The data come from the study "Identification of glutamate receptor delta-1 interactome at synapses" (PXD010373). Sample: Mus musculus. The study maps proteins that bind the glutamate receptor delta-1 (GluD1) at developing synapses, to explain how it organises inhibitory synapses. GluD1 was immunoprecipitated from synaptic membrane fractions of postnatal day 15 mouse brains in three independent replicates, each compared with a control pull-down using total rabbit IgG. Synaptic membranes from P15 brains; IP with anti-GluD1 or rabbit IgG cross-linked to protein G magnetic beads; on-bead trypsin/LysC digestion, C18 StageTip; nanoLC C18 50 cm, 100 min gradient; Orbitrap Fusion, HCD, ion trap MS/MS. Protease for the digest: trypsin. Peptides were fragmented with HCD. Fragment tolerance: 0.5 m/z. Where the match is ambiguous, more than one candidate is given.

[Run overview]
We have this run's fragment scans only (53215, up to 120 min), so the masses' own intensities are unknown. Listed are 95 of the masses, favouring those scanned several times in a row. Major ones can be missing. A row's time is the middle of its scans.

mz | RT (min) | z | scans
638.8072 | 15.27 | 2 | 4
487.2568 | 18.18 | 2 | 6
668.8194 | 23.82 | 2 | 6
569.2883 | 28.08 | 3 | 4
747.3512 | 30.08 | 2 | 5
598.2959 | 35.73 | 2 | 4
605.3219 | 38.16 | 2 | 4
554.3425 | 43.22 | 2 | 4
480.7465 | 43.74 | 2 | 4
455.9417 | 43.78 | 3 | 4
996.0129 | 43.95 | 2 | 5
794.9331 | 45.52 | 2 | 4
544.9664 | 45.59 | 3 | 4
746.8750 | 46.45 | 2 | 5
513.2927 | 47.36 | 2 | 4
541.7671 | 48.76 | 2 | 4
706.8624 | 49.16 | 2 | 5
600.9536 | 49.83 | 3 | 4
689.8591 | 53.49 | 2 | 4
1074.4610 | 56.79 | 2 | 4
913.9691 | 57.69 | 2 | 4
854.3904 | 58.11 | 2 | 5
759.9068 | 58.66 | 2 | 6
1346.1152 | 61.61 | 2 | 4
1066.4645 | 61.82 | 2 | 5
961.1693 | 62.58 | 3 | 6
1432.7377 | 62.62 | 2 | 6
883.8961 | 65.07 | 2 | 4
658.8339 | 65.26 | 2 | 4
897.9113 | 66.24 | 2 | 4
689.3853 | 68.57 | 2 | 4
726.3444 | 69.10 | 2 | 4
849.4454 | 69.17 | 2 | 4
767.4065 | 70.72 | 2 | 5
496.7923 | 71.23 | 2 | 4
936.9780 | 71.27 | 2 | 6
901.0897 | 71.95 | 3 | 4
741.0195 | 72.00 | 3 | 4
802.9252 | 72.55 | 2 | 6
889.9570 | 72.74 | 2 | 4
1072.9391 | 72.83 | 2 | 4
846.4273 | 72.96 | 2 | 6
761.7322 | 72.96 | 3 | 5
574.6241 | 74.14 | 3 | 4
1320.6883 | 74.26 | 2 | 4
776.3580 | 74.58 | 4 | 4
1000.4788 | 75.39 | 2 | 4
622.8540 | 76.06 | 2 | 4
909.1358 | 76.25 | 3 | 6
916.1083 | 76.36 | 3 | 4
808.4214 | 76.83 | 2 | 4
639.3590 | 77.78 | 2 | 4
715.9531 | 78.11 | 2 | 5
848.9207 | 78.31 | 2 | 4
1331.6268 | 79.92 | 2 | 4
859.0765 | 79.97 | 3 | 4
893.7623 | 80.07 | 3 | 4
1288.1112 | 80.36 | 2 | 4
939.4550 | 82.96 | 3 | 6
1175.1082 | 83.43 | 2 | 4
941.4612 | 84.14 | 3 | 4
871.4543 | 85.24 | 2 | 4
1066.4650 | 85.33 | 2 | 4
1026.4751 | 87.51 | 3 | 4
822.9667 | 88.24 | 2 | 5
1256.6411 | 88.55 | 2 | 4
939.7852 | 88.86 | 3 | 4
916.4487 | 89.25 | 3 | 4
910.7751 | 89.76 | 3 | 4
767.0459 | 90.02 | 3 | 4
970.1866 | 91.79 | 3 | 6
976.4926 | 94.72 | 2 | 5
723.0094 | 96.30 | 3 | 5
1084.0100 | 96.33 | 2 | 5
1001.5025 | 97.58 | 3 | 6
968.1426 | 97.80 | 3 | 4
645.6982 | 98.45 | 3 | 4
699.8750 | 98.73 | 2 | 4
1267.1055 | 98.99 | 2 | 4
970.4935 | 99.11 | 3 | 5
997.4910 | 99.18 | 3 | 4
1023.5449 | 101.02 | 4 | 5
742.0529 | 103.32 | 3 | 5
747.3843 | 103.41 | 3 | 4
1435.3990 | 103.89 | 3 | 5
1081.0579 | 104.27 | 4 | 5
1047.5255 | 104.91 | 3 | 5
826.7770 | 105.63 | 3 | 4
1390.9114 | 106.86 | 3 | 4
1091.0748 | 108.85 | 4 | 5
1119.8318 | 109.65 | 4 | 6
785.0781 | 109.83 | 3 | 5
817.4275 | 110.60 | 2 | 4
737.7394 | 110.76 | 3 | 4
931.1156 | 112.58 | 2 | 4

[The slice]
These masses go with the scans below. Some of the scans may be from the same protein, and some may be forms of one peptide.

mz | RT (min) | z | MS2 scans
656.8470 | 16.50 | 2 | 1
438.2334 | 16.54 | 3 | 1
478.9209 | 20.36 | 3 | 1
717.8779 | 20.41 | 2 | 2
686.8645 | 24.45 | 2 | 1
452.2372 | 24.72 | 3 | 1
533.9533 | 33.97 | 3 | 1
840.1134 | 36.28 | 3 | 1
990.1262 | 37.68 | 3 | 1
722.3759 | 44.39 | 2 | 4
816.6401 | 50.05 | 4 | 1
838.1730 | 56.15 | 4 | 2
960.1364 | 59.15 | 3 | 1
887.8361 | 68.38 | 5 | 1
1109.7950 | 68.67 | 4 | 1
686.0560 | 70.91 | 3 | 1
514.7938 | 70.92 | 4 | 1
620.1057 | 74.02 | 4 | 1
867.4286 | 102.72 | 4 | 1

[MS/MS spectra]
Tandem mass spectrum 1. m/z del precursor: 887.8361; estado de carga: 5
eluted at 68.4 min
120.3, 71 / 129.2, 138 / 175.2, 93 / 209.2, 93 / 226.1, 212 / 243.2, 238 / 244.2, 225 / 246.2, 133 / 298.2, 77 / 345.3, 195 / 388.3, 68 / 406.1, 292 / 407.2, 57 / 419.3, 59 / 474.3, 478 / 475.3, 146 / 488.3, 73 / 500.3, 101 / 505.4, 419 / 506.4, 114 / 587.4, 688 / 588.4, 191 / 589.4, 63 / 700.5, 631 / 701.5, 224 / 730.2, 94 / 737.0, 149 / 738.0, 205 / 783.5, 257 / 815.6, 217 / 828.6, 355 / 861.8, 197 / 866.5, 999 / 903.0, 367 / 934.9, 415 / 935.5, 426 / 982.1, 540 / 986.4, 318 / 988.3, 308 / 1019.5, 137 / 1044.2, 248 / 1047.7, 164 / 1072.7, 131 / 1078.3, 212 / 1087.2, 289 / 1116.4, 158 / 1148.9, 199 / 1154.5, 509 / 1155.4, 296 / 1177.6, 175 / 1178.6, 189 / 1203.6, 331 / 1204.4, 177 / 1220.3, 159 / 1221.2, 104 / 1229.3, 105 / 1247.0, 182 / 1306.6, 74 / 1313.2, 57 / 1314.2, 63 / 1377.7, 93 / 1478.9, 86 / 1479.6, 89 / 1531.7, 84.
Peak annotations: 587.4 = y5; 700.5 = y6; 1154.5 = b30^3+; 474.3 = y4; 505.4 = b4; 828.6 = y7; 1203.6 = b31^3+; 988.3 = b25^3+; 406.1 = b3; 1087.2 = b28^3+; 1044.2 = b27^3+; 243.2 = b2; 226.1 = b2-NH3; 738.0 = y13^2+; 345.3 = y3; 588.4 = y5 13C; 1177.6 = y10; 1220.3 = b20^2+; 475.3 = y4 13C; 246.2 = y2; 506.4 = b4 13C; 1377.7 = y12; 175.2 = y1; 1306.6 = y11; 120.3 = imm. F; 388.3 = b3-H2O; 407.2 = b3 13C
Best hit: NKYVPQQDALEDRIMEFHHSHVGQTPAESDFQLLEVAR
P(correct): 99%
Protein: FERM, ARHGEF and pleckstrin domain-containing protein 1 (Farp1, F8VPU2)

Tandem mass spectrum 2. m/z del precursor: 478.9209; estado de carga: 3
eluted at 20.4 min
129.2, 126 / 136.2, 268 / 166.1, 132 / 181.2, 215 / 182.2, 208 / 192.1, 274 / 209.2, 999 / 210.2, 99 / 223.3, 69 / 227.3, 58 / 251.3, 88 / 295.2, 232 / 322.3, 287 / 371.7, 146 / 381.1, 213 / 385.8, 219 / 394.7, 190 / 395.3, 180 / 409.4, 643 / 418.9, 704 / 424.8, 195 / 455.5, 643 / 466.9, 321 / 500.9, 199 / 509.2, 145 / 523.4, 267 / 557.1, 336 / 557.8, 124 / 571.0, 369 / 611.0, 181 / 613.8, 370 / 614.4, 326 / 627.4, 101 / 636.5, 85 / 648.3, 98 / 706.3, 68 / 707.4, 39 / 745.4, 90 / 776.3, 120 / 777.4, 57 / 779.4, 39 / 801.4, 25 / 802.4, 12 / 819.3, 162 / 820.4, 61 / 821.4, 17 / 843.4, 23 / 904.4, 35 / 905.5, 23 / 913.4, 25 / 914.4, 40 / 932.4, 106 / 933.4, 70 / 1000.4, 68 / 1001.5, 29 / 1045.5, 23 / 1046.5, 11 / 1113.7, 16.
Peak annotations: 209.2 = b2; 418.9 = b11^3+; 455.5 = y11^3+; 613.8 = y10^2+; 571.0 = b10^2+; 557.1 = y9^2+; 322.3 = b3; 136.2 = imm. Y; 295.2 = y2; 181.2 = a2; 381.1 = b10^3+; 500.9 = y8^2+; 394.7 = b7^2+; 776.3 = y6; 627.4 = b11^2+; 648.3 = y5; 1000.4 = y8; 777.4 = y6 13C; 1001.5 = y8 13C; 913.4 = y7; 1113.7 = y9
Best hit: AHILSHKESHLY
P(correct): 99%
Protein: FERM, ARHGEF and pleckstrin domain-containing protein 1 (Farp1, F8VPU2)

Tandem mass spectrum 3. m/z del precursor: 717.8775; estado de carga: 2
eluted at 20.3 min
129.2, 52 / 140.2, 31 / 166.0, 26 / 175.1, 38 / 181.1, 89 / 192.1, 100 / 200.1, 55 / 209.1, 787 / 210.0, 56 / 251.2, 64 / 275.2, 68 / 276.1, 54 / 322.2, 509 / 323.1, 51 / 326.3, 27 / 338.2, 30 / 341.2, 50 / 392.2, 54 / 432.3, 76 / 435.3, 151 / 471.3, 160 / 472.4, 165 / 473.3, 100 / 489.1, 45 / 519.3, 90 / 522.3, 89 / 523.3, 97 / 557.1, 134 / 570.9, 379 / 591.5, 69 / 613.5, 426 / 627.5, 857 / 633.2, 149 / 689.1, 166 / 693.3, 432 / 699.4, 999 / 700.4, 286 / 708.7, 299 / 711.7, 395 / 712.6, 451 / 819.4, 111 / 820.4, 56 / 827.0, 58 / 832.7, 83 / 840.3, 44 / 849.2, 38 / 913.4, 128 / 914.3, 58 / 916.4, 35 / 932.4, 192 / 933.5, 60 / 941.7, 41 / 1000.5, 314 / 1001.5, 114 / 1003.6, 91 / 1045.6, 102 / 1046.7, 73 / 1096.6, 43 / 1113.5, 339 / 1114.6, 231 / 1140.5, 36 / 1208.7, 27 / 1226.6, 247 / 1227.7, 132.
Same neutral mass as scan 2, in a different charge state and at about the same time. The peaks in common include that scan's b2, b3, b10^2+, b11^2+, y7, y8 and y9.
Peak annotations: 627.5 = b11^2+; 209.1 = b2; 322.2 = b3; 570.9 = b10^2+; 1113.5 = y9; 1000.5 = y8; 708.7 = prec-H2O^2+; 1226.6 = y10; 1114.6 = y9 13C; 435.3 = b4; 1227.7 = y10 13C; 913.4 = y7; 1001.5 = y8 13C; 1003.6 = b9; 519.3 = y4; 522.3 = b5; 181.1 = a2; 432.3 = y3; 914.3 = y7 13C; 1096.6 = y9-NH3; 1140.5 = b10; 916.4 = b8; 1208.7 = y10-H2O
Best hit: AHILSHKESHLY
P(correct): 99%
Protein: FERM, ARHGEF and pleckstrin domain-containing protein 1 (Farp1, F8VPU2)

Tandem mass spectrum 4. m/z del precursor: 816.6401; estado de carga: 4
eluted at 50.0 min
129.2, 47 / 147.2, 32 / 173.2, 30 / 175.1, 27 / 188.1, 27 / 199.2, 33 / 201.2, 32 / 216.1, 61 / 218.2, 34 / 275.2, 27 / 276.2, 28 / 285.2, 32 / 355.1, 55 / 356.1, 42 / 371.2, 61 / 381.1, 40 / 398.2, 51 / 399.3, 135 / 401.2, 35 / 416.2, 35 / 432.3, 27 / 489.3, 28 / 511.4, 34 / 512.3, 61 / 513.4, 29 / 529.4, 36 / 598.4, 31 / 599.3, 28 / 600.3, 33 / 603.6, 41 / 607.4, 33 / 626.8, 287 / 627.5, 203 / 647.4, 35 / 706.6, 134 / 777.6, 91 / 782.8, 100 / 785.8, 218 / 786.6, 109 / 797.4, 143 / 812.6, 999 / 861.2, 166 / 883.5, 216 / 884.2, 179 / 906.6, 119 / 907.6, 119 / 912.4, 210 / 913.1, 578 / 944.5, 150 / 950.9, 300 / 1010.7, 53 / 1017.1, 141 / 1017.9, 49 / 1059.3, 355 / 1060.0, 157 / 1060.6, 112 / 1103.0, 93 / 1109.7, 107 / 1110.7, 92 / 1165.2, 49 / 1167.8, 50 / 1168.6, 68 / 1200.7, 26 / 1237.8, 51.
Peak annotations: 1059.3 = y18^2+; 883.5 = y24^3+; 912.4 = y25^3+; 944.5 = y26-H2O^3+ or y26-NH3^3+; 1017.1 = y28^3+; 399.3 = b4-NH3; 706.6 = y18^3+; 906.6 = y25-H2O^3+; 1109.7 = y19^2+; 782.8 = y20^3+; 216.1 = b2; 512.3 = b5-NH3; 1010.7 = y17^2+; 398.2 = b4-H2O; 1237.8 = y22^2+; 529.4 = b5; 416.2 = b4; 511.4 = b5-H2O; 199.2 = b2-NH3; 607.4 = y5; 285.2 = b3-H2O; 432.3 = y7^2+; 175.1 = y1; 275.2 = a3; 188.1 = a2
Best hit: QSSLLSSSGAQTPGAHHFMAEYLKQEESSR
P(correct): 90%
Protein: Mediator of RNA polymerase II transcription subunit 26 (Med26, Q7TN02)

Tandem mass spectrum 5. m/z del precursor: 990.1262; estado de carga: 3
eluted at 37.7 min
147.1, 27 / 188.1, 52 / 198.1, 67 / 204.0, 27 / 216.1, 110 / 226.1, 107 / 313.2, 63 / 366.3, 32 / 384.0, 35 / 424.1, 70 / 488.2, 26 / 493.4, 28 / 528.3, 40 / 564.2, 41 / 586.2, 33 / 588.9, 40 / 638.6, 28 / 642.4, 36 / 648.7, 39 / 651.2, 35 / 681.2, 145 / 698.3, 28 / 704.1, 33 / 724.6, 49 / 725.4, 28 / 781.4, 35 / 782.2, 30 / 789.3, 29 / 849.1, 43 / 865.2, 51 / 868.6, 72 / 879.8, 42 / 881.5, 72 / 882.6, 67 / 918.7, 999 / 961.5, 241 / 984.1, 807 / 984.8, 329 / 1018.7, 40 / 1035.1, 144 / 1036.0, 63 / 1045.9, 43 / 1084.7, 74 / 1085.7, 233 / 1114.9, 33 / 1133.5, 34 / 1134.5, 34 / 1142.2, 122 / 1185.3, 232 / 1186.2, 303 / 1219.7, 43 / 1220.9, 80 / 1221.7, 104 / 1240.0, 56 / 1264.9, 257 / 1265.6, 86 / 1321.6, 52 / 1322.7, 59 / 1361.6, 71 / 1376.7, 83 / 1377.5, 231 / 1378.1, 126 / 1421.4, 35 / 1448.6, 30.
Peak annotations: 918.7 = y27^3+; 984.1 = prec-H2O^3+; 1264.9 = y25^2+; 961.5 = y19^2+; 1085.7 = y21^2+; 1185.3 = y23^2+; 1377.5 = y27^2+; 681.2 = y13^2+; 1035.1 = y20^2+; 1142.2 = y22^2+; 216.1 = b2; 1220.9 = y24^2+; 881.5 = b18^2+; 868.6 = y17^2+; 1361.6 = y13; 424.1 = b4-NH3; 198.1 = b2-H2O; 313.2 = b3; 188.1 = a2; 528.3 = b5; 781.4 = b8-H2O; 1448.6 = y14; 789.3 = y15^2+; 147.1 = y1; 488.2 = y4-NH3
Best hit: QSPQSASLTFGEGTESPGGQSCQQAKETK
P(correct): 99%
Protein: FERM, ARHGEF and pleckstrin domain-containing protein 1 (Farp1, F8VPU2)

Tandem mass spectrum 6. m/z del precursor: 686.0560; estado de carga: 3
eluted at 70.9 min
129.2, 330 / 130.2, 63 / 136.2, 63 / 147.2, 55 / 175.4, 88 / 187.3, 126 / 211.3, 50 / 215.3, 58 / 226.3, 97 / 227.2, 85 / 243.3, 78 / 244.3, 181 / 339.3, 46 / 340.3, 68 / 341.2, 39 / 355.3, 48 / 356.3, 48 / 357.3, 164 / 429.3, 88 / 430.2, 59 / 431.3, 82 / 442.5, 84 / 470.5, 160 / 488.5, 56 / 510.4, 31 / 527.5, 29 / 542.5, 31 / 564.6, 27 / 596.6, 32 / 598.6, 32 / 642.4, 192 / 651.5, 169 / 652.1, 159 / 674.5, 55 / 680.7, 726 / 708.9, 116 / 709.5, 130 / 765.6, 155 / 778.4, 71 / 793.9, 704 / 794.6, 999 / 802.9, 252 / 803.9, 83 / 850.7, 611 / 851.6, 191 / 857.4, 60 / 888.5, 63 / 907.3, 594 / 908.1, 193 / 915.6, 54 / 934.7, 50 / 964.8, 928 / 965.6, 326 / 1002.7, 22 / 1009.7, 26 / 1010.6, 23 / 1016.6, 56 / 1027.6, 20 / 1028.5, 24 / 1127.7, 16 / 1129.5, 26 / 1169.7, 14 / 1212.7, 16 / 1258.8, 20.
Peak annotations: 964.8 = y17^2+; 793.9 = y14^2+; 850.7 = y15^2+; 907.3 = y16^2+; 642.4 = y11-H2O^2+; 244.3 = b2; 651.5 = y11^2+; 357.3 = b3; 470.5 = b4; 765.6 = y13^2+; 708.9 = y12^2+; 226.3 = b2-H2O; 175.4 = y1; 442.5 = a4; 340.3 = b3-NH3; 488.5 = y8^2+; 339.3 = b3-H2O; 510.4 = b5-NH3; 527.5 = b5; 564.6 = y4
Best hit: KDLIGIDNLVTPGREFIR
P(correct): 99%
Protein: FERM, ARHGEF and pleckstrin domain-containing protein 1 (Farp1, F8VPU2)

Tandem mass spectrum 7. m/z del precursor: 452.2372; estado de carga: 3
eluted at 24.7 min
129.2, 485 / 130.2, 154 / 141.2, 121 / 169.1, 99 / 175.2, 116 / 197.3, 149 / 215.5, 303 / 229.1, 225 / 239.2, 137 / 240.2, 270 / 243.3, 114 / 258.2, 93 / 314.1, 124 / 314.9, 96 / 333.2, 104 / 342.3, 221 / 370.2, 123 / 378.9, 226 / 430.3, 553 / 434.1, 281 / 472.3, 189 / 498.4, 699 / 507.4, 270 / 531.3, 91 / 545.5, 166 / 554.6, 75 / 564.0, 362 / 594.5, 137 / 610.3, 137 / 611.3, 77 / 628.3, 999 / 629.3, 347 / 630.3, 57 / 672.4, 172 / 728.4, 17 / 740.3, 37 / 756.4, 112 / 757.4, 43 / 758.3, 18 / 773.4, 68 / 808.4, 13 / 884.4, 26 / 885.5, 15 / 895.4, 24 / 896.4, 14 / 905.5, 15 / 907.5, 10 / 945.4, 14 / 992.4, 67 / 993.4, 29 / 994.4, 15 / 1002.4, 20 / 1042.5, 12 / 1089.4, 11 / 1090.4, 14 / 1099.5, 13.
Peak annotations: 628.3 = y6 or y11^2+; 498.4 = y9-H2O^2+; 430.3 = y4; 564.0 = y10^2+; 215.5 = y4^2+; 507.4 = y9^2+; 378.9 = y7^2+; 229.1 = b2; 342.3 = b3; 610.3 = y6-H2O; 314.1 = a3; 175.2 = y1; 756.4 = y7; 333.2 = y3; 531.3 = y5; 757.4 = y7 13C; 884.4 = y8; 885.5 = y8 13C
Best hit: [+42.0106]-GEIEQKPTPASR
P(correct): 99%
Protein: FERM, ARHGEF and pleckstrin domain-containing protein 1 (Farp1, F8VPU2)

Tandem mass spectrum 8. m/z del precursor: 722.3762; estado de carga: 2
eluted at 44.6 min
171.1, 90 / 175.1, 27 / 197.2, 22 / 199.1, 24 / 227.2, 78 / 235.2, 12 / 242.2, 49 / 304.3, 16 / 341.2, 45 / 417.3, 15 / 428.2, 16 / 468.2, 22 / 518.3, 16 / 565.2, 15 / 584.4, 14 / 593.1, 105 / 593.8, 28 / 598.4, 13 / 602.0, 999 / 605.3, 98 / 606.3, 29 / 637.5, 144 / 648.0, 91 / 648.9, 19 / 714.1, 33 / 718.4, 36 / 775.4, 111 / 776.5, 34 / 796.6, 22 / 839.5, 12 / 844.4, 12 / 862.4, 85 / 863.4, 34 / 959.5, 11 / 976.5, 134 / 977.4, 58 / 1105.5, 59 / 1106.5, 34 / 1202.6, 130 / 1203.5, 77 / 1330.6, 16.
Peak annotations: 602.0 = y11^2+; 637.5 = y12^2+; 976.5 = y9; 1202.6 = y11; 775.4 = y7; 593.1 = y11-H2O^2+; 605.3 = y5; 171.1 = b2; 862.4 = y8; 1203.5 = y11 13C; 1105.5 = y10; 977.4 = y9 13C; 242.2 = b3; 718.4 = y6; 776.5 = y7 13C; 863.4 = y8 13C; 1106.5 = y10 13C; 606.3 = y5 13C; 175.1 = y1; 468.2 = b5; 518.3 = y4; 417.3 = y3; 565.2 = b6-NH3; 844.4 = y8-H2O; 839.5 = b9; 959.5 = y9-NH3
Best hit: LGAPENSGISTLER
P(correct): 99%
Protein: FERM, ARHGEF and pleckstrin domain-containing protein 1 (Farp1, F8VPU2)

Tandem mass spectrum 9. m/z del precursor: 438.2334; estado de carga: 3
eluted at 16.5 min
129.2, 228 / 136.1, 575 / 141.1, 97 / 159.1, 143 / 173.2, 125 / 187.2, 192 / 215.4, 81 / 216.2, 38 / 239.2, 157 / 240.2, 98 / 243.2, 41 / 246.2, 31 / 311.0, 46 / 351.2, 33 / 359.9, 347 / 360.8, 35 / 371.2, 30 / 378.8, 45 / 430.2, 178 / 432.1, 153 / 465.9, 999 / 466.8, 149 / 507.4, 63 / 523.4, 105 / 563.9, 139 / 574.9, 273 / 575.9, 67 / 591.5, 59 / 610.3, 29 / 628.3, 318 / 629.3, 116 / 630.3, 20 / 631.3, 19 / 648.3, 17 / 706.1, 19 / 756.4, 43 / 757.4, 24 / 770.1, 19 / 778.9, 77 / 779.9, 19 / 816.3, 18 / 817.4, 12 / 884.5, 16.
Compared with scan 7, the neutral mass is about 42.01 Da lighter. The peaks in common include scan 7's y4, y7, y7^2+, y8, y9^2+ and y10^2+. Shifted by that mass: that scan's b2 to 187.2.
Peak annotations: 628.3 = y6 or y11^2+; 187.2 = b2; 430.2 = y4; 159.1 = a2; 563.9 = y10^2+; 215.4 = b4^2+ or y4^2+; 507.4 = y9^2+; 378.8 = y7^2+; 756.4 = y7; 610.3 = y6-H2O; 757.4 = y7 13C; 884.5 = y8
Best hit: GEIEQKPTPASR
P(correct): 99%
Protein: FERM, ARHGEF and pleckstrin domain-containing protein 1 (Farp1, F8VPU2)

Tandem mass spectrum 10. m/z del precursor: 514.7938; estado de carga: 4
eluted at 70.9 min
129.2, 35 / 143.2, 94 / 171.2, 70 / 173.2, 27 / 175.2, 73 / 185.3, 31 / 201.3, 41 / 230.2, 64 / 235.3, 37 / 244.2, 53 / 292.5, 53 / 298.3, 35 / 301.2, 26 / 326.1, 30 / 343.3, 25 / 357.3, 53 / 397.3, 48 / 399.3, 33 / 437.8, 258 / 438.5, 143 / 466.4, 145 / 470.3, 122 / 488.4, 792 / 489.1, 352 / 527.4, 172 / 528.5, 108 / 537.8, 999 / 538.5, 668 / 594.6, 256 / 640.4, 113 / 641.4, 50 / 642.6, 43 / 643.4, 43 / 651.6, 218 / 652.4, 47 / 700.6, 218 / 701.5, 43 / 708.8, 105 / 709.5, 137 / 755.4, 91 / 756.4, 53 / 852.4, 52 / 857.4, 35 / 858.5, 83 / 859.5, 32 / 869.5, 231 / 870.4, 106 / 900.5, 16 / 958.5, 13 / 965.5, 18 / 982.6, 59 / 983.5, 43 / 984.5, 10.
Same neutral mass as scan 6, in a different charge state and at about the same time. Recurring here: scan 6's b2, b3, b4, b5, y1, y8^2+, y11^2+ and y12^2+.
Peak annotations: 537.8 = y9^2+; 488.4 = y8^2+; 437.8 = y7^2+; 594.6 = y10^2+; 869.5 = b8; 651.6 = y11^2+; 527.4 = b5; 470.3 = b4; 640.4 = b6 or b12^2+; 870.4 = b8 13C; 708.8 = y12^2+; 755.4 = b7; 175.2 = y1; 982.6 = b9; 244.2 = b2; 357.3 = b3; 852.4 = b8-NH3; 983.5 = b9 13C; 857.4 = y7-NH3
Best hit: KDLIGIDNLVTPGREFIR
P(correct): 99%
Protein: FERM, ARHGEF and pleckstrin domain-containing protein 1 (Farp1, F8VPU2)

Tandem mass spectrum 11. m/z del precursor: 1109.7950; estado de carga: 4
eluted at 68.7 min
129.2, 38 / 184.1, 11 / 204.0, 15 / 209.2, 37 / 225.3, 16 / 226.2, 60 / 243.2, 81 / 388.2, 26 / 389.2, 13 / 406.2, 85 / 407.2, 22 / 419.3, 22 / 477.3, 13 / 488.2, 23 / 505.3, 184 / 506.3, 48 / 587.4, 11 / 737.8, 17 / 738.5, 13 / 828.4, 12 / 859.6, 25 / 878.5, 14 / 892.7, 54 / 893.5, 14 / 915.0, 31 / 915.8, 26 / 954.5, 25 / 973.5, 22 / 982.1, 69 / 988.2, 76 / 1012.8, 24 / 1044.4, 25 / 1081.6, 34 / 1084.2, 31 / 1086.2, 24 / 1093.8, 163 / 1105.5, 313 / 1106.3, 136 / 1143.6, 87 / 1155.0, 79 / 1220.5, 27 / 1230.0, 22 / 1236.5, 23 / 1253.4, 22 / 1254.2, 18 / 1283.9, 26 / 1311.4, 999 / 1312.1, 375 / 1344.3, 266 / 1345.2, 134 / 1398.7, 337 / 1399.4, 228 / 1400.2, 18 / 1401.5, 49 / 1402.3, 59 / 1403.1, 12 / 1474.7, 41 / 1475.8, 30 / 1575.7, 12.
Peak annotations: 1311.4 = y34^3+; 1398.7 = y36^3+; 1344.3 = y35^3+; 505.3 = b4; 1093.8 = y28^3+; 406.2 = b3; 243.2 = b2; 1155.0 = y30^3+; 226.2 = b2-NH3; 506.3 = b4 13C; 1474.7 = y13; 1475.8 = y13 13C; 388.2 = b3-H2O; 407.2 = b3 13C; 973.5 = b8; 1253.4 = y22^2+; 587.4 = y5
Best hit: NKYVPQQDALEDRIMEFHHSHVGQTPAESDFQLLEVAR as its M+1 isotope
P(correct): 90%
Protein: FERM, ARHGEF and pleckstrin domain-containing protein 1 (Farp1, F8VPU2)

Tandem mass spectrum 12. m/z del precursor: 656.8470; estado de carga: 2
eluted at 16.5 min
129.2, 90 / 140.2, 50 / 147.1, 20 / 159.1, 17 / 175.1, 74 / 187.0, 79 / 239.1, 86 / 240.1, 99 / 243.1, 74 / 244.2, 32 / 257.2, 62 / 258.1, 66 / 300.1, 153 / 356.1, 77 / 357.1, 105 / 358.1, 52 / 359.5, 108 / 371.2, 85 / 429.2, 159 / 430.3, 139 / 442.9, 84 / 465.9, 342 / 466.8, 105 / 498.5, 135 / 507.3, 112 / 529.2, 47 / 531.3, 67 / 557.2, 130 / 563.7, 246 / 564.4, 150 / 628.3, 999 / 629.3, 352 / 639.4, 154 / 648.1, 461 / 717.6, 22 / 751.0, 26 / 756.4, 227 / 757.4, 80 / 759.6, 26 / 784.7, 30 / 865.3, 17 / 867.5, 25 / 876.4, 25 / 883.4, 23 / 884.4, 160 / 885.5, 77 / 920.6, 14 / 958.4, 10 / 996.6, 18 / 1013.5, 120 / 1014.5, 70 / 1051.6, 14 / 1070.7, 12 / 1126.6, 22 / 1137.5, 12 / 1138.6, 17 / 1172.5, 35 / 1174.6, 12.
Same neutral mass as scan 9, in a different charge state and at about the same time. Shared peaks include that scan's b2, y7, y8, y9^2+ and y10^2+.
Peak annotations: 628.3 = y6; 648.1 = prec-H2O^2+; 629.3 = y6 13C; 563.7 = y10^2+; 756.4 = y7; 884.4 = y8; 429.2 = b4; 300.1 = b3; 557.2 = b5; 1013.5 = y9; 507.3 = y9^2+; 442.9 = y8^2+; 757.4 = y7 13C; 187.0 = b2; 885.5 = y8 13C; 175.1 = y1; 1014.5 = y9 13C; 531.3 = y5; 529.2 = a5; 867.5 = y8-NH3; 883.4 = b8; 1126.6 = y10; 1138.6 = b11; 159.1 = a2
Best hit: GEIEQKPTPASR
P(correct): 99%
Protein: FERM, ARHGEF and pleckstrin domain-containing protein 1 (Farp1, F8VPU2)

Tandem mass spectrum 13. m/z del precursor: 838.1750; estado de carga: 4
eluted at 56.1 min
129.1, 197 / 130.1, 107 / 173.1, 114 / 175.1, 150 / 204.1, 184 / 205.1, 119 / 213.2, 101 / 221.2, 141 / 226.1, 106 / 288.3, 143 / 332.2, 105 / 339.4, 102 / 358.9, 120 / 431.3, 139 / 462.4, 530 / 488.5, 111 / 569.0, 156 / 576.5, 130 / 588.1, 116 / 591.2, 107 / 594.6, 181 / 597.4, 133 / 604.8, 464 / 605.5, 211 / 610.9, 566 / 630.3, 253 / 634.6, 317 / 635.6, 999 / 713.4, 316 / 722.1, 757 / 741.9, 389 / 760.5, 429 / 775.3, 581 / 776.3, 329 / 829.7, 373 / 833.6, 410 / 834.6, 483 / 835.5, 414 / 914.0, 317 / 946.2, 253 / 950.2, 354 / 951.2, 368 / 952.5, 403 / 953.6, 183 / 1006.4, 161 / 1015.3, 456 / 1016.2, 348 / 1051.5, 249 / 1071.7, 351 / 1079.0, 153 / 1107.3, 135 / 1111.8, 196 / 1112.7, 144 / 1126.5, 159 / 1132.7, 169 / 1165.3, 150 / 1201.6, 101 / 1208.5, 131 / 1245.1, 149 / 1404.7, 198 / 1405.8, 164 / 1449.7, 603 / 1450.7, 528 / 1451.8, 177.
Peak annotations: 604.8 = b11^2+; 1015.3 = y18^2+; 950.2 = y17^2+; 1071.7 = y19^2+; 1051.5 = b19-H2O^2+; 1126.5 = b20^2+; 175.1 = y1; 288.3 = y2; 1107.3 = y20^2+; 1208.5 = b11; 358.9 = y5^2+; 173.1 = a2; 213.2 = y3^2+
Best hit: TVQHQDSQVNALEITPDRSMIAAAGYQHIR
P(correct): 90%
Protein: Target of rapamycin complex subunit LST8 (Mlst8, Q9DCJ1)

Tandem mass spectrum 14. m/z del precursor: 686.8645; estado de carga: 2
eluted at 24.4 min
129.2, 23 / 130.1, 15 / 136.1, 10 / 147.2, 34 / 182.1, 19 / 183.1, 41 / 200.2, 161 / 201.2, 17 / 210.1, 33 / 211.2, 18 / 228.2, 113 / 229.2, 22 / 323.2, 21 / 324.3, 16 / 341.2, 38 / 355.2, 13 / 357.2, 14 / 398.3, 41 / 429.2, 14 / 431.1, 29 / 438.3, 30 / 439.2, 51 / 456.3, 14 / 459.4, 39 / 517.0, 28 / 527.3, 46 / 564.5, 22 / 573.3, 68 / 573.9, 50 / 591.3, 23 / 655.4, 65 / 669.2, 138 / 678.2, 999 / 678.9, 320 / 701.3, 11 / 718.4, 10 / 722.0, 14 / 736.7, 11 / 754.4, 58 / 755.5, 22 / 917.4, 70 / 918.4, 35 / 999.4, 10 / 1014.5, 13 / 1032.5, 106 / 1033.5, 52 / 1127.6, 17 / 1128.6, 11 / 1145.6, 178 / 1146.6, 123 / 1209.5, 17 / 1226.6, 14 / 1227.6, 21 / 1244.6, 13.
Peak annotations: 678.2 = prec-H2O^2+; 1145.6 = y10; 200.2 = a2; 1146.6 = y10 13C; 228.2 = b2; 1032.5 = y9; 917.4 = y8; 573.3 = y10^2+; 655.4 = y6; 754.4 = y7; 1033.5 = y9 13C; 439.2 = b4-NH3; 527.3 = y5; 398.3 = y4; 459.4 = y8^2+; 918.4 = y8 13C; 147.2 = y1; 210.1 = b2-H2O; 438.3 = b4-H2O; 591.3 = a5; 129.2 = y1-H2O; 755.5 = y7 13C; 564.5 = y10-H2O^2+; 1227.6 = y11-NH3; 1127.6 = y10-H2O; 456.3 = b4; 718.4 = b6; 136.1 = imm. Y
Best hit: QVLDYVKEGGHK
P(correct): 99%
Protein: FERM, ARHGEF and pleckstrin domain-containing protein 1 (Farp1, F8VPU2)

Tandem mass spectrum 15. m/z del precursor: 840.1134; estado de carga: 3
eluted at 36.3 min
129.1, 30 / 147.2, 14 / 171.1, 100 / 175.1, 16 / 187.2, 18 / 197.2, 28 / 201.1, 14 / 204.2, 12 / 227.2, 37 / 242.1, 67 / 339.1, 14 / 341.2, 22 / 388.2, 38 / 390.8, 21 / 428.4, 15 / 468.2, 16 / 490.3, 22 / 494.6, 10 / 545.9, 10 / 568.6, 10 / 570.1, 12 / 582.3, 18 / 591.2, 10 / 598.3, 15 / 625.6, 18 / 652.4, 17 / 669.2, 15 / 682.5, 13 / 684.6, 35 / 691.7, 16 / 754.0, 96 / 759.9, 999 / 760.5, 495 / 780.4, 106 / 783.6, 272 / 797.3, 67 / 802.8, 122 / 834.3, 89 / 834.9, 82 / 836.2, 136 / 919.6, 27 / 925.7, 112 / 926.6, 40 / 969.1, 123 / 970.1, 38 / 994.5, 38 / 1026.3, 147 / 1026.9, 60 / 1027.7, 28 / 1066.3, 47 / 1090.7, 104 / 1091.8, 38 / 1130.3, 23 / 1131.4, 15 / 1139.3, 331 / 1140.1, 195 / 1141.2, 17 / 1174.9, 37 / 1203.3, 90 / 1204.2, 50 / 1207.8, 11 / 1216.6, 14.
Compared with scan 8, the neutral mass is about 1074.58 Da heavier. Recurring here: that scan's b2, b3 and b5. Shifted by that mass, divided by the ion's charge: scan 8's y11^2+ to 1139.3 (y22^2+ here), y12^2+ to 1174.9 (y23^2+ here).
Peak annotations: 759.9 = y22^3+; 1139.3 = y22^2+; 783.6 = y23^3+; 1026.3 = y20^2+; 969.1 = y19^2+; 802.8 = y24^3+; 925.7 = y18^2+; 780.4 = y8; 1090.7 = y21^2+; 171.1 = b2; 754.0 = y22-H2O^3+ or y22-NH3^3+; 1203.3 = y24^2+; 834.3 = prec-H2O^3+; 242.1 = b3; 1066.3 = b21^2+; 388.2 = y4; 1174.9 = y23^2+; 684.6 = y20^3+; 129.1 = y1-H2O; 390.8 = y8^2+; 468.2 = b5
Best hit: LGAPENSGISTLERGQKPPPTPSGK
P(correct): 99%
Protein: FERM, ARHGEF and pleckstrin domain-containing protein 1 (Farp1, F8VPU2)

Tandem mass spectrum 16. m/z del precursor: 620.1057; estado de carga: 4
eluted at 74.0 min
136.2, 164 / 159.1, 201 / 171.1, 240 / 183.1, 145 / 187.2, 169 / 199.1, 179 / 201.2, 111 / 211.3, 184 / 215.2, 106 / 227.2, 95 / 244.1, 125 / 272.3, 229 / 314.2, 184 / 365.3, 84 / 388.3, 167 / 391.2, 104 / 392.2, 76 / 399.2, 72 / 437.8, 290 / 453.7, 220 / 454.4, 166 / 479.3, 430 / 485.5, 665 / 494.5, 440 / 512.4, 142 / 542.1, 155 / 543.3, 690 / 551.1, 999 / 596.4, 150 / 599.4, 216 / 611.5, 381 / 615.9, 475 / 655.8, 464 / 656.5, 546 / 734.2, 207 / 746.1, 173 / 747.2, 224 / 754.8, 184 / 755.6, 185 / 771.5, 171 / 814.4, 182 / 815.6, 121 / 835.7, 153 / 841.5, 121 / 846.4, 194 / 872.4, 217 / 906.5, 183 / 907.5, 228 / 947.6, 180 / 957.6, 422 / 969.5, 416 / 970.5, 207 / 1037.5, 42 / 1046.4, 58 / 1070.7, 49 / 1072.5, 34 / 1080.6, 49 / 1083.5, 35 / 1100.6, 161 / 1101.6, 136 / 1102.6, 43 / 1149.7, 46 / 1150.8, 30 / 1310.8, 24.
Peak annotations: 551.1 = b10^2+; 543.3 = y5; 485.5 = y9^2+; 656.5 = y6; 615.9 = prec-H2O^4+; 655.8 = b12^2+; 494.5 = b9^2+; 969.5 = y9; 437.8 = b8^2+ or b12^3+; 272.3 = y5^2+; 872.4 = y8; 599.4 = b11^2+; 846.4 = a8; 754.8 = b14^2+; 746.1 = y14^2+ or b14-H2O^2+; 771.5 = y7; 388.3 = b7^2+; 1100.6 = b10; 1070.7 = y10; 1149.7 = y11-H2O; 1083.5 = b10-NH3; 1072.5 = a10; 1150.8 = y11-H2O 13C; 1310.8 = b12
Best hit: QGARQPHVLLPLPTPTDLPGLTR
P(correct): 99%
Protein: Mediator of RNA polymerase II transcription subunit 26 (Med26, Q7TN02)

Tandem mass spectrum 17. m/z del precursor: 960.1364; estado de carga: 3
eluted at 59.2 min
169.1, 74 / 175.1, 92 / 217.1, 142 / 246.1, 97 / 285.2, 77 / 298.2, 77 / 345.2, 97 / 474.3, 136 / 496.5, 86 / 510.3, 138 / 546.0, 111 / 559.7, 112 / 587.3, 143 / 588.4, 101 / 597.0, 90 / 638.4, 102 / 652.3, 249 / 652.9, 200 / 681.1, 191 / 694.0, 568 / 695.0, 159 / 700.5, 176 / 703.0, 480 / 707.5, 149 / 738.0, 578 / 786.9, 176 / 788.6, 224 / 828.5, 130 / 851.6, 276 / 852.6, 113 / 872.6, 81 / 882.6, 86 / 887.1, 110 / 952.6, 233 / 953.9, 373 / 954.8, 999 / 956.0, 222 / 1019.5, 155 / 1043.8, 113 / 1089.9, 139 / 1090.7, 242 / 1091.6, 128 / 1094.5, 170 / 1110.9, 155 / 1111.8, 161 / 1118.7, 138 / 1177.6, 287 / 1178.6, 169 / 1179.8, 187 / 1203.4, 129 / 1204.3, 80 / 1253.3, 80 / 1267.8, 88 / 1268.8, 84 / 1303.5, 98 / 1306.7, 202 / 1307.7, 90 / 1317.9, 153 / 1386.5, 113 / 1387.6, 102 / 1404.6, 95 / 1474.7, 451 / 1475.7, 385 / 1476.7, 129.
Relative to scan 1, this peptide measures about 1556.76 Da lighter. Recurring here: scan 1's y3, y4, y5, y6, y7, y10, y11 and y13^2+.
Peak annotations: 738.0 = y13^2+; 694.0 = b12-H2O^2+; 703.0 = b12^2+; 1474.7 = y13; 1475.7 = y13 13C; 1177.6 = y10; 851.6 = b15^2+; 652.3 = b11^2+; 1090.7 = y9; 952.6 = b17^2+; 788.6 = y14^2+; 1306.7 = y11; 1179.8 = y21^2+; 786.9 = b14^2+ or y21^3+; 700.5 = y6; 1178.6 = y10 13C; 1019.5 = b8; 1317.9 = y23^2+; 587.3 = y5; 217.1 = a2; 1089.9 = b19^2+; 1118.7 = b9; 510.3 = b8^2+; 474.3 = y4; 828.5 = y7; 1203.4 = b21^2+; 1091.6 = y9 13C; 559.7 = b9^2+; 546.0 = y9^2+; 246.1 = y2; 345.2 = y3; 1404.6 = b12; 175.1 = y1; 1307.7 = y11 13C; 1267.8 = b22^2+; 1253.3 = y22^2+; 285.2 = y5-H2O^2+
Best hit: IMEFHHSHVGQTPAESDFQLLEVAR
P(correct): 99%
Protein: FERM, ARHGEF and pleckstrin domain-containing protein 1 (Farp1, F8VPU2)

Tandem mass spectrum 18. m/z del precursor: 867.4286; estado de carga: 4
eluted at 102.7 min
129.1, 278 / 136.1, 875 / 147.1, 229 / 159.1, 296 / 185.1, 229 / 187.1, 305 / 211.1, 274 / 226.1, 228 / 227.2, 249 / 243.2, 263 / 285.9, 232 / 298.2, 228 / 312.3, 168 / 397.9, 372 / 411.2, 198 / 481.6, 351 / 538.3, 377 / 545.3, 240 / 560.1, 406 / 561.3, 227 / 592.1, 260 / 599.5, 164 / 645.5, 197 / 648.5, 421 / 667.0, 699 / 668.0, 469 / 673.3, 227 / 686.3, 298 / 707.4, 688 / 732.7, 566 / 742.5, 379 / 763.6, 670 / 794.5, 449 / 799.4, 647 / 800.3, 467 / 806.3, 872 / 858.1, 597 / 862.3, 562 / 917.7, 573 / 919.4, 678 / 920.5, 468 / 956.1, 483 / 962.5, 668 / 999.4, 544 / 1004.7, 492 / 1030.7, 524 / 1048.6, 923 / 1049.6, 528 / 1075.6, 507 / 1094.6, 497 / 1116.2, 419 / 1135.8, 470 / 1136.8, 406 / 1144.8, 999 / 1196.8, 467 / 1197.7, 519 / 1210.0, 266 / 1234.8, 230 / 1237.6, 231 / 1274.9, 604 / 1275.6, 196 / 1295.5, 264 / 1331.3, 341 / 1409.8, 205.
Peak annotations: 1144.8 = b20^2+; 1048.6 = y9; 136.1 = imm. Y; 806.3 = y7; 707.4 = y6; 919.4 = y8; 763.6 = b20^3+; 962.5 = b8; 799.4 = b7; 1274.9 = b22^2+; 1049.6 = y9 13C; 1075.6 = b9; 920.5 = y8 13C; 1196.8 = y21^2+; 648.5 = b11^2+; 538.3 = b9^2+; 1331.3 = b23^2+; 187.1 = b3^2+; 686.3 = b6; 129.1 = y1-H2O; 1210.0 = b21^2+; 1295.5 = b11; 227.2 = b2-NH3; 545.3 = a5; 147.1 = y1; 226.1 = b2-H2O
Best hit: SREEAILYLYGLPEHDGENTMELVDNFLAK
P(correct): 90%
Protein: Unc-13 homolog B (Unc13b, A0A140LHX5)

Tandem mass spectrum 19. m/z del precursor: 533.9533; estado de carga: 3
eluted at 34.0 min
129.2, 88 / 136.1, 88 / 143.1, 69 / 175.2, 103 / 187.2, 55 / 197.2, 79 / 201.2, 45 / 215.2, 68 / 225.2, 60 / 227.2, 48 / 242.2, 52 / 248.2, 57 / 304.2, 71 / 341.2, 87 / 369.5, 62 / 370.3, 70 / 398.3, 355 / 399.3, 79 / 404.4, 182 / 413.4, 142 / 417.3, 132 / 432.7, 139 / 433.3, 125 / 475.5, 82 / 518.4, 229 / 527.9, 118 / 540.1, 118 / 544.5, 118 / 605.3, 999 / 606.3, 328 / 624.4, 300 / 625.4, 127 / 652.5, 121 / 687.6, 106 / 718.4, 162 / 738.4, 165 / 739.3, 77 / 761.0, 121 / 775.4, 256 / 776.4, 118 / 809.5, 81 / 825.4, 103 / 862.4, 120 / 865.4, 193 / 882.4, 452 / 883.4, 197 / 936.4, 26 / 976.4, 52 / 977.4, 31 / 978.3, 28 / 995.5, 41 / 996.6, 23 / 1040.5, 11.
Compared with scan 8, the neutral mass is about 156.10 Da heavier. Shared peaks include scan 8's y1, y3, y4, y5, y6, y7, y8 and y9. Shifted by that mass: scan 8's b3 to 398.3 (b4 here), b5 to 624.4 (b6 here), b9 to 995.5 (b10 here).
Peak annotations: 605.3 = y5; 882.4 = b9; 398.3 = b4; 606.3 = y5 13C; 624.4 = b6; 775.4 = y7; 518.4 = y4; 883.4 = b9 13C; 865.4 = b9-NH3; 404.4 = b8-H2O^2+; 738.4 = b7; 718.4 = y6; 413.4 = b8^2+; 432.7 = b9-H2O^2+; 417.3 = y3; 625.4 = b6 13C; 862.4 = y8; 776.4 = y7 13C; 527.9 = prec-H2O^3+; 825.4 = b8; 175.2 = y1; 129.2 = a1; 136.1 = b2^2+; 739.3 = b7 13C; 304.2 = y2; 248.2 = b5^2+; 242.2 = a2; 976.4 = y9; 995.5 = b10; 977.4 = y9 13C; 996.6 = b10 13C
Best hit: RLGAPENSGISTLER
P(correct): 99%
Protein: FERM, ARHGEF and pleckstrin domain-containing protein 1 (Farp1, F8VPU2)

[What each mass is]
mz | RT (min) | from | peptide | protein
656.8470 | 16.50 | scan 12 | GEIEQKPTPASR | Farp1
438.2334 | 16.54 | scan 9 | GEIEQKPTPASR | Farp1
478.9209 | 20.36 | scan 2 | AHILSHKESHLY | Farp1
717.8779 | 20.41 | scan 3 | AHILSHKESHLY | Farp1
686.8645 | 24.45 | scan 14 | QVLDYVKEGGHK | Farp1
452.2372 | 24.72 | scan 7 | [+42.0106]-GEIEQKPTPASR | Farp1
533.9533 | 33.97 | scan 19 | RLGAPENSGISTLER | Farp1
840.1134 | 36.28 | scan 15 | LGAPENSGISTLERGQKPPPTPSGK | Farp1
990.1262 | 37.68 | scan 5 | QSPQSASLTFGEGTESPGGQSCQQAKETK | Farp1
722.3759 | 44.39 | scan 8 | LGAPENSGISTLER | Farp1
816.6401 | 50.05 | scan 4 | QSSLLSSSGAQTPGAHHFMAEYLKQEESSR | Med26
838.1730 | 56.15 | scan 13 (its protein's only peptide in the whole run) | TVQHQDSQVNALEITPDRSMIAAAGYQHIR | Mlst8 (rests on one peptide)
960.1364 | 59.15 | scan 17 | IMEFHHSHVGQTPAESDFQLLEVAR | Farp1
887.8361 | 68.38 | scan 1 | NKYVPQQDALEDRIMEFHHSHVGQTPAESDFQLLEVAR | Farp1
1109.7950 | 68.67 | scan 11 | NKYVPQQDALEDRIMEFHHSHVGQTPAESDFQLLEVAR as its M+1 isotope | Farp1
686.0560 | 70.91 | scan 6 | KDLIGIDNLVTPGREFIR | Farp1
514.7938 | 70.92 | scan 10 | KDLIGIDNLVTPGREFIR | Farp1
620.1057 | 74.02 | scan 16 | QGARQPHVLLPLPTPTDLPGLTR | Med26
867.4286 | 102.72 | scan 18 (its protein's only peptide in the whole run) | SREEAILYLYGLPEHDGENTMELVDNFLAK | Unc13b (rests on one peptide)

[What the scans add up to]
- Scans 1, 2, 3, 5, 6, 7, 8, 9, 10, 11, 12, 14, 15, 17 and 19: 10 peptides of FERM, ARHGEF and pleckstrin domain-containing protein 1 (Farp1, F8VPU2). These scans cover residues 2-38, 183-220, 346-357, 388-416, 748-765 and 1037-1048 of its 1048 residues.
- Scans 4 and 16: 2 peptides of Mediator of RNA polymerase II transcription subunit 26 (Med26, Q7TN02). These scans cover residues 481-533 of its 588 residues.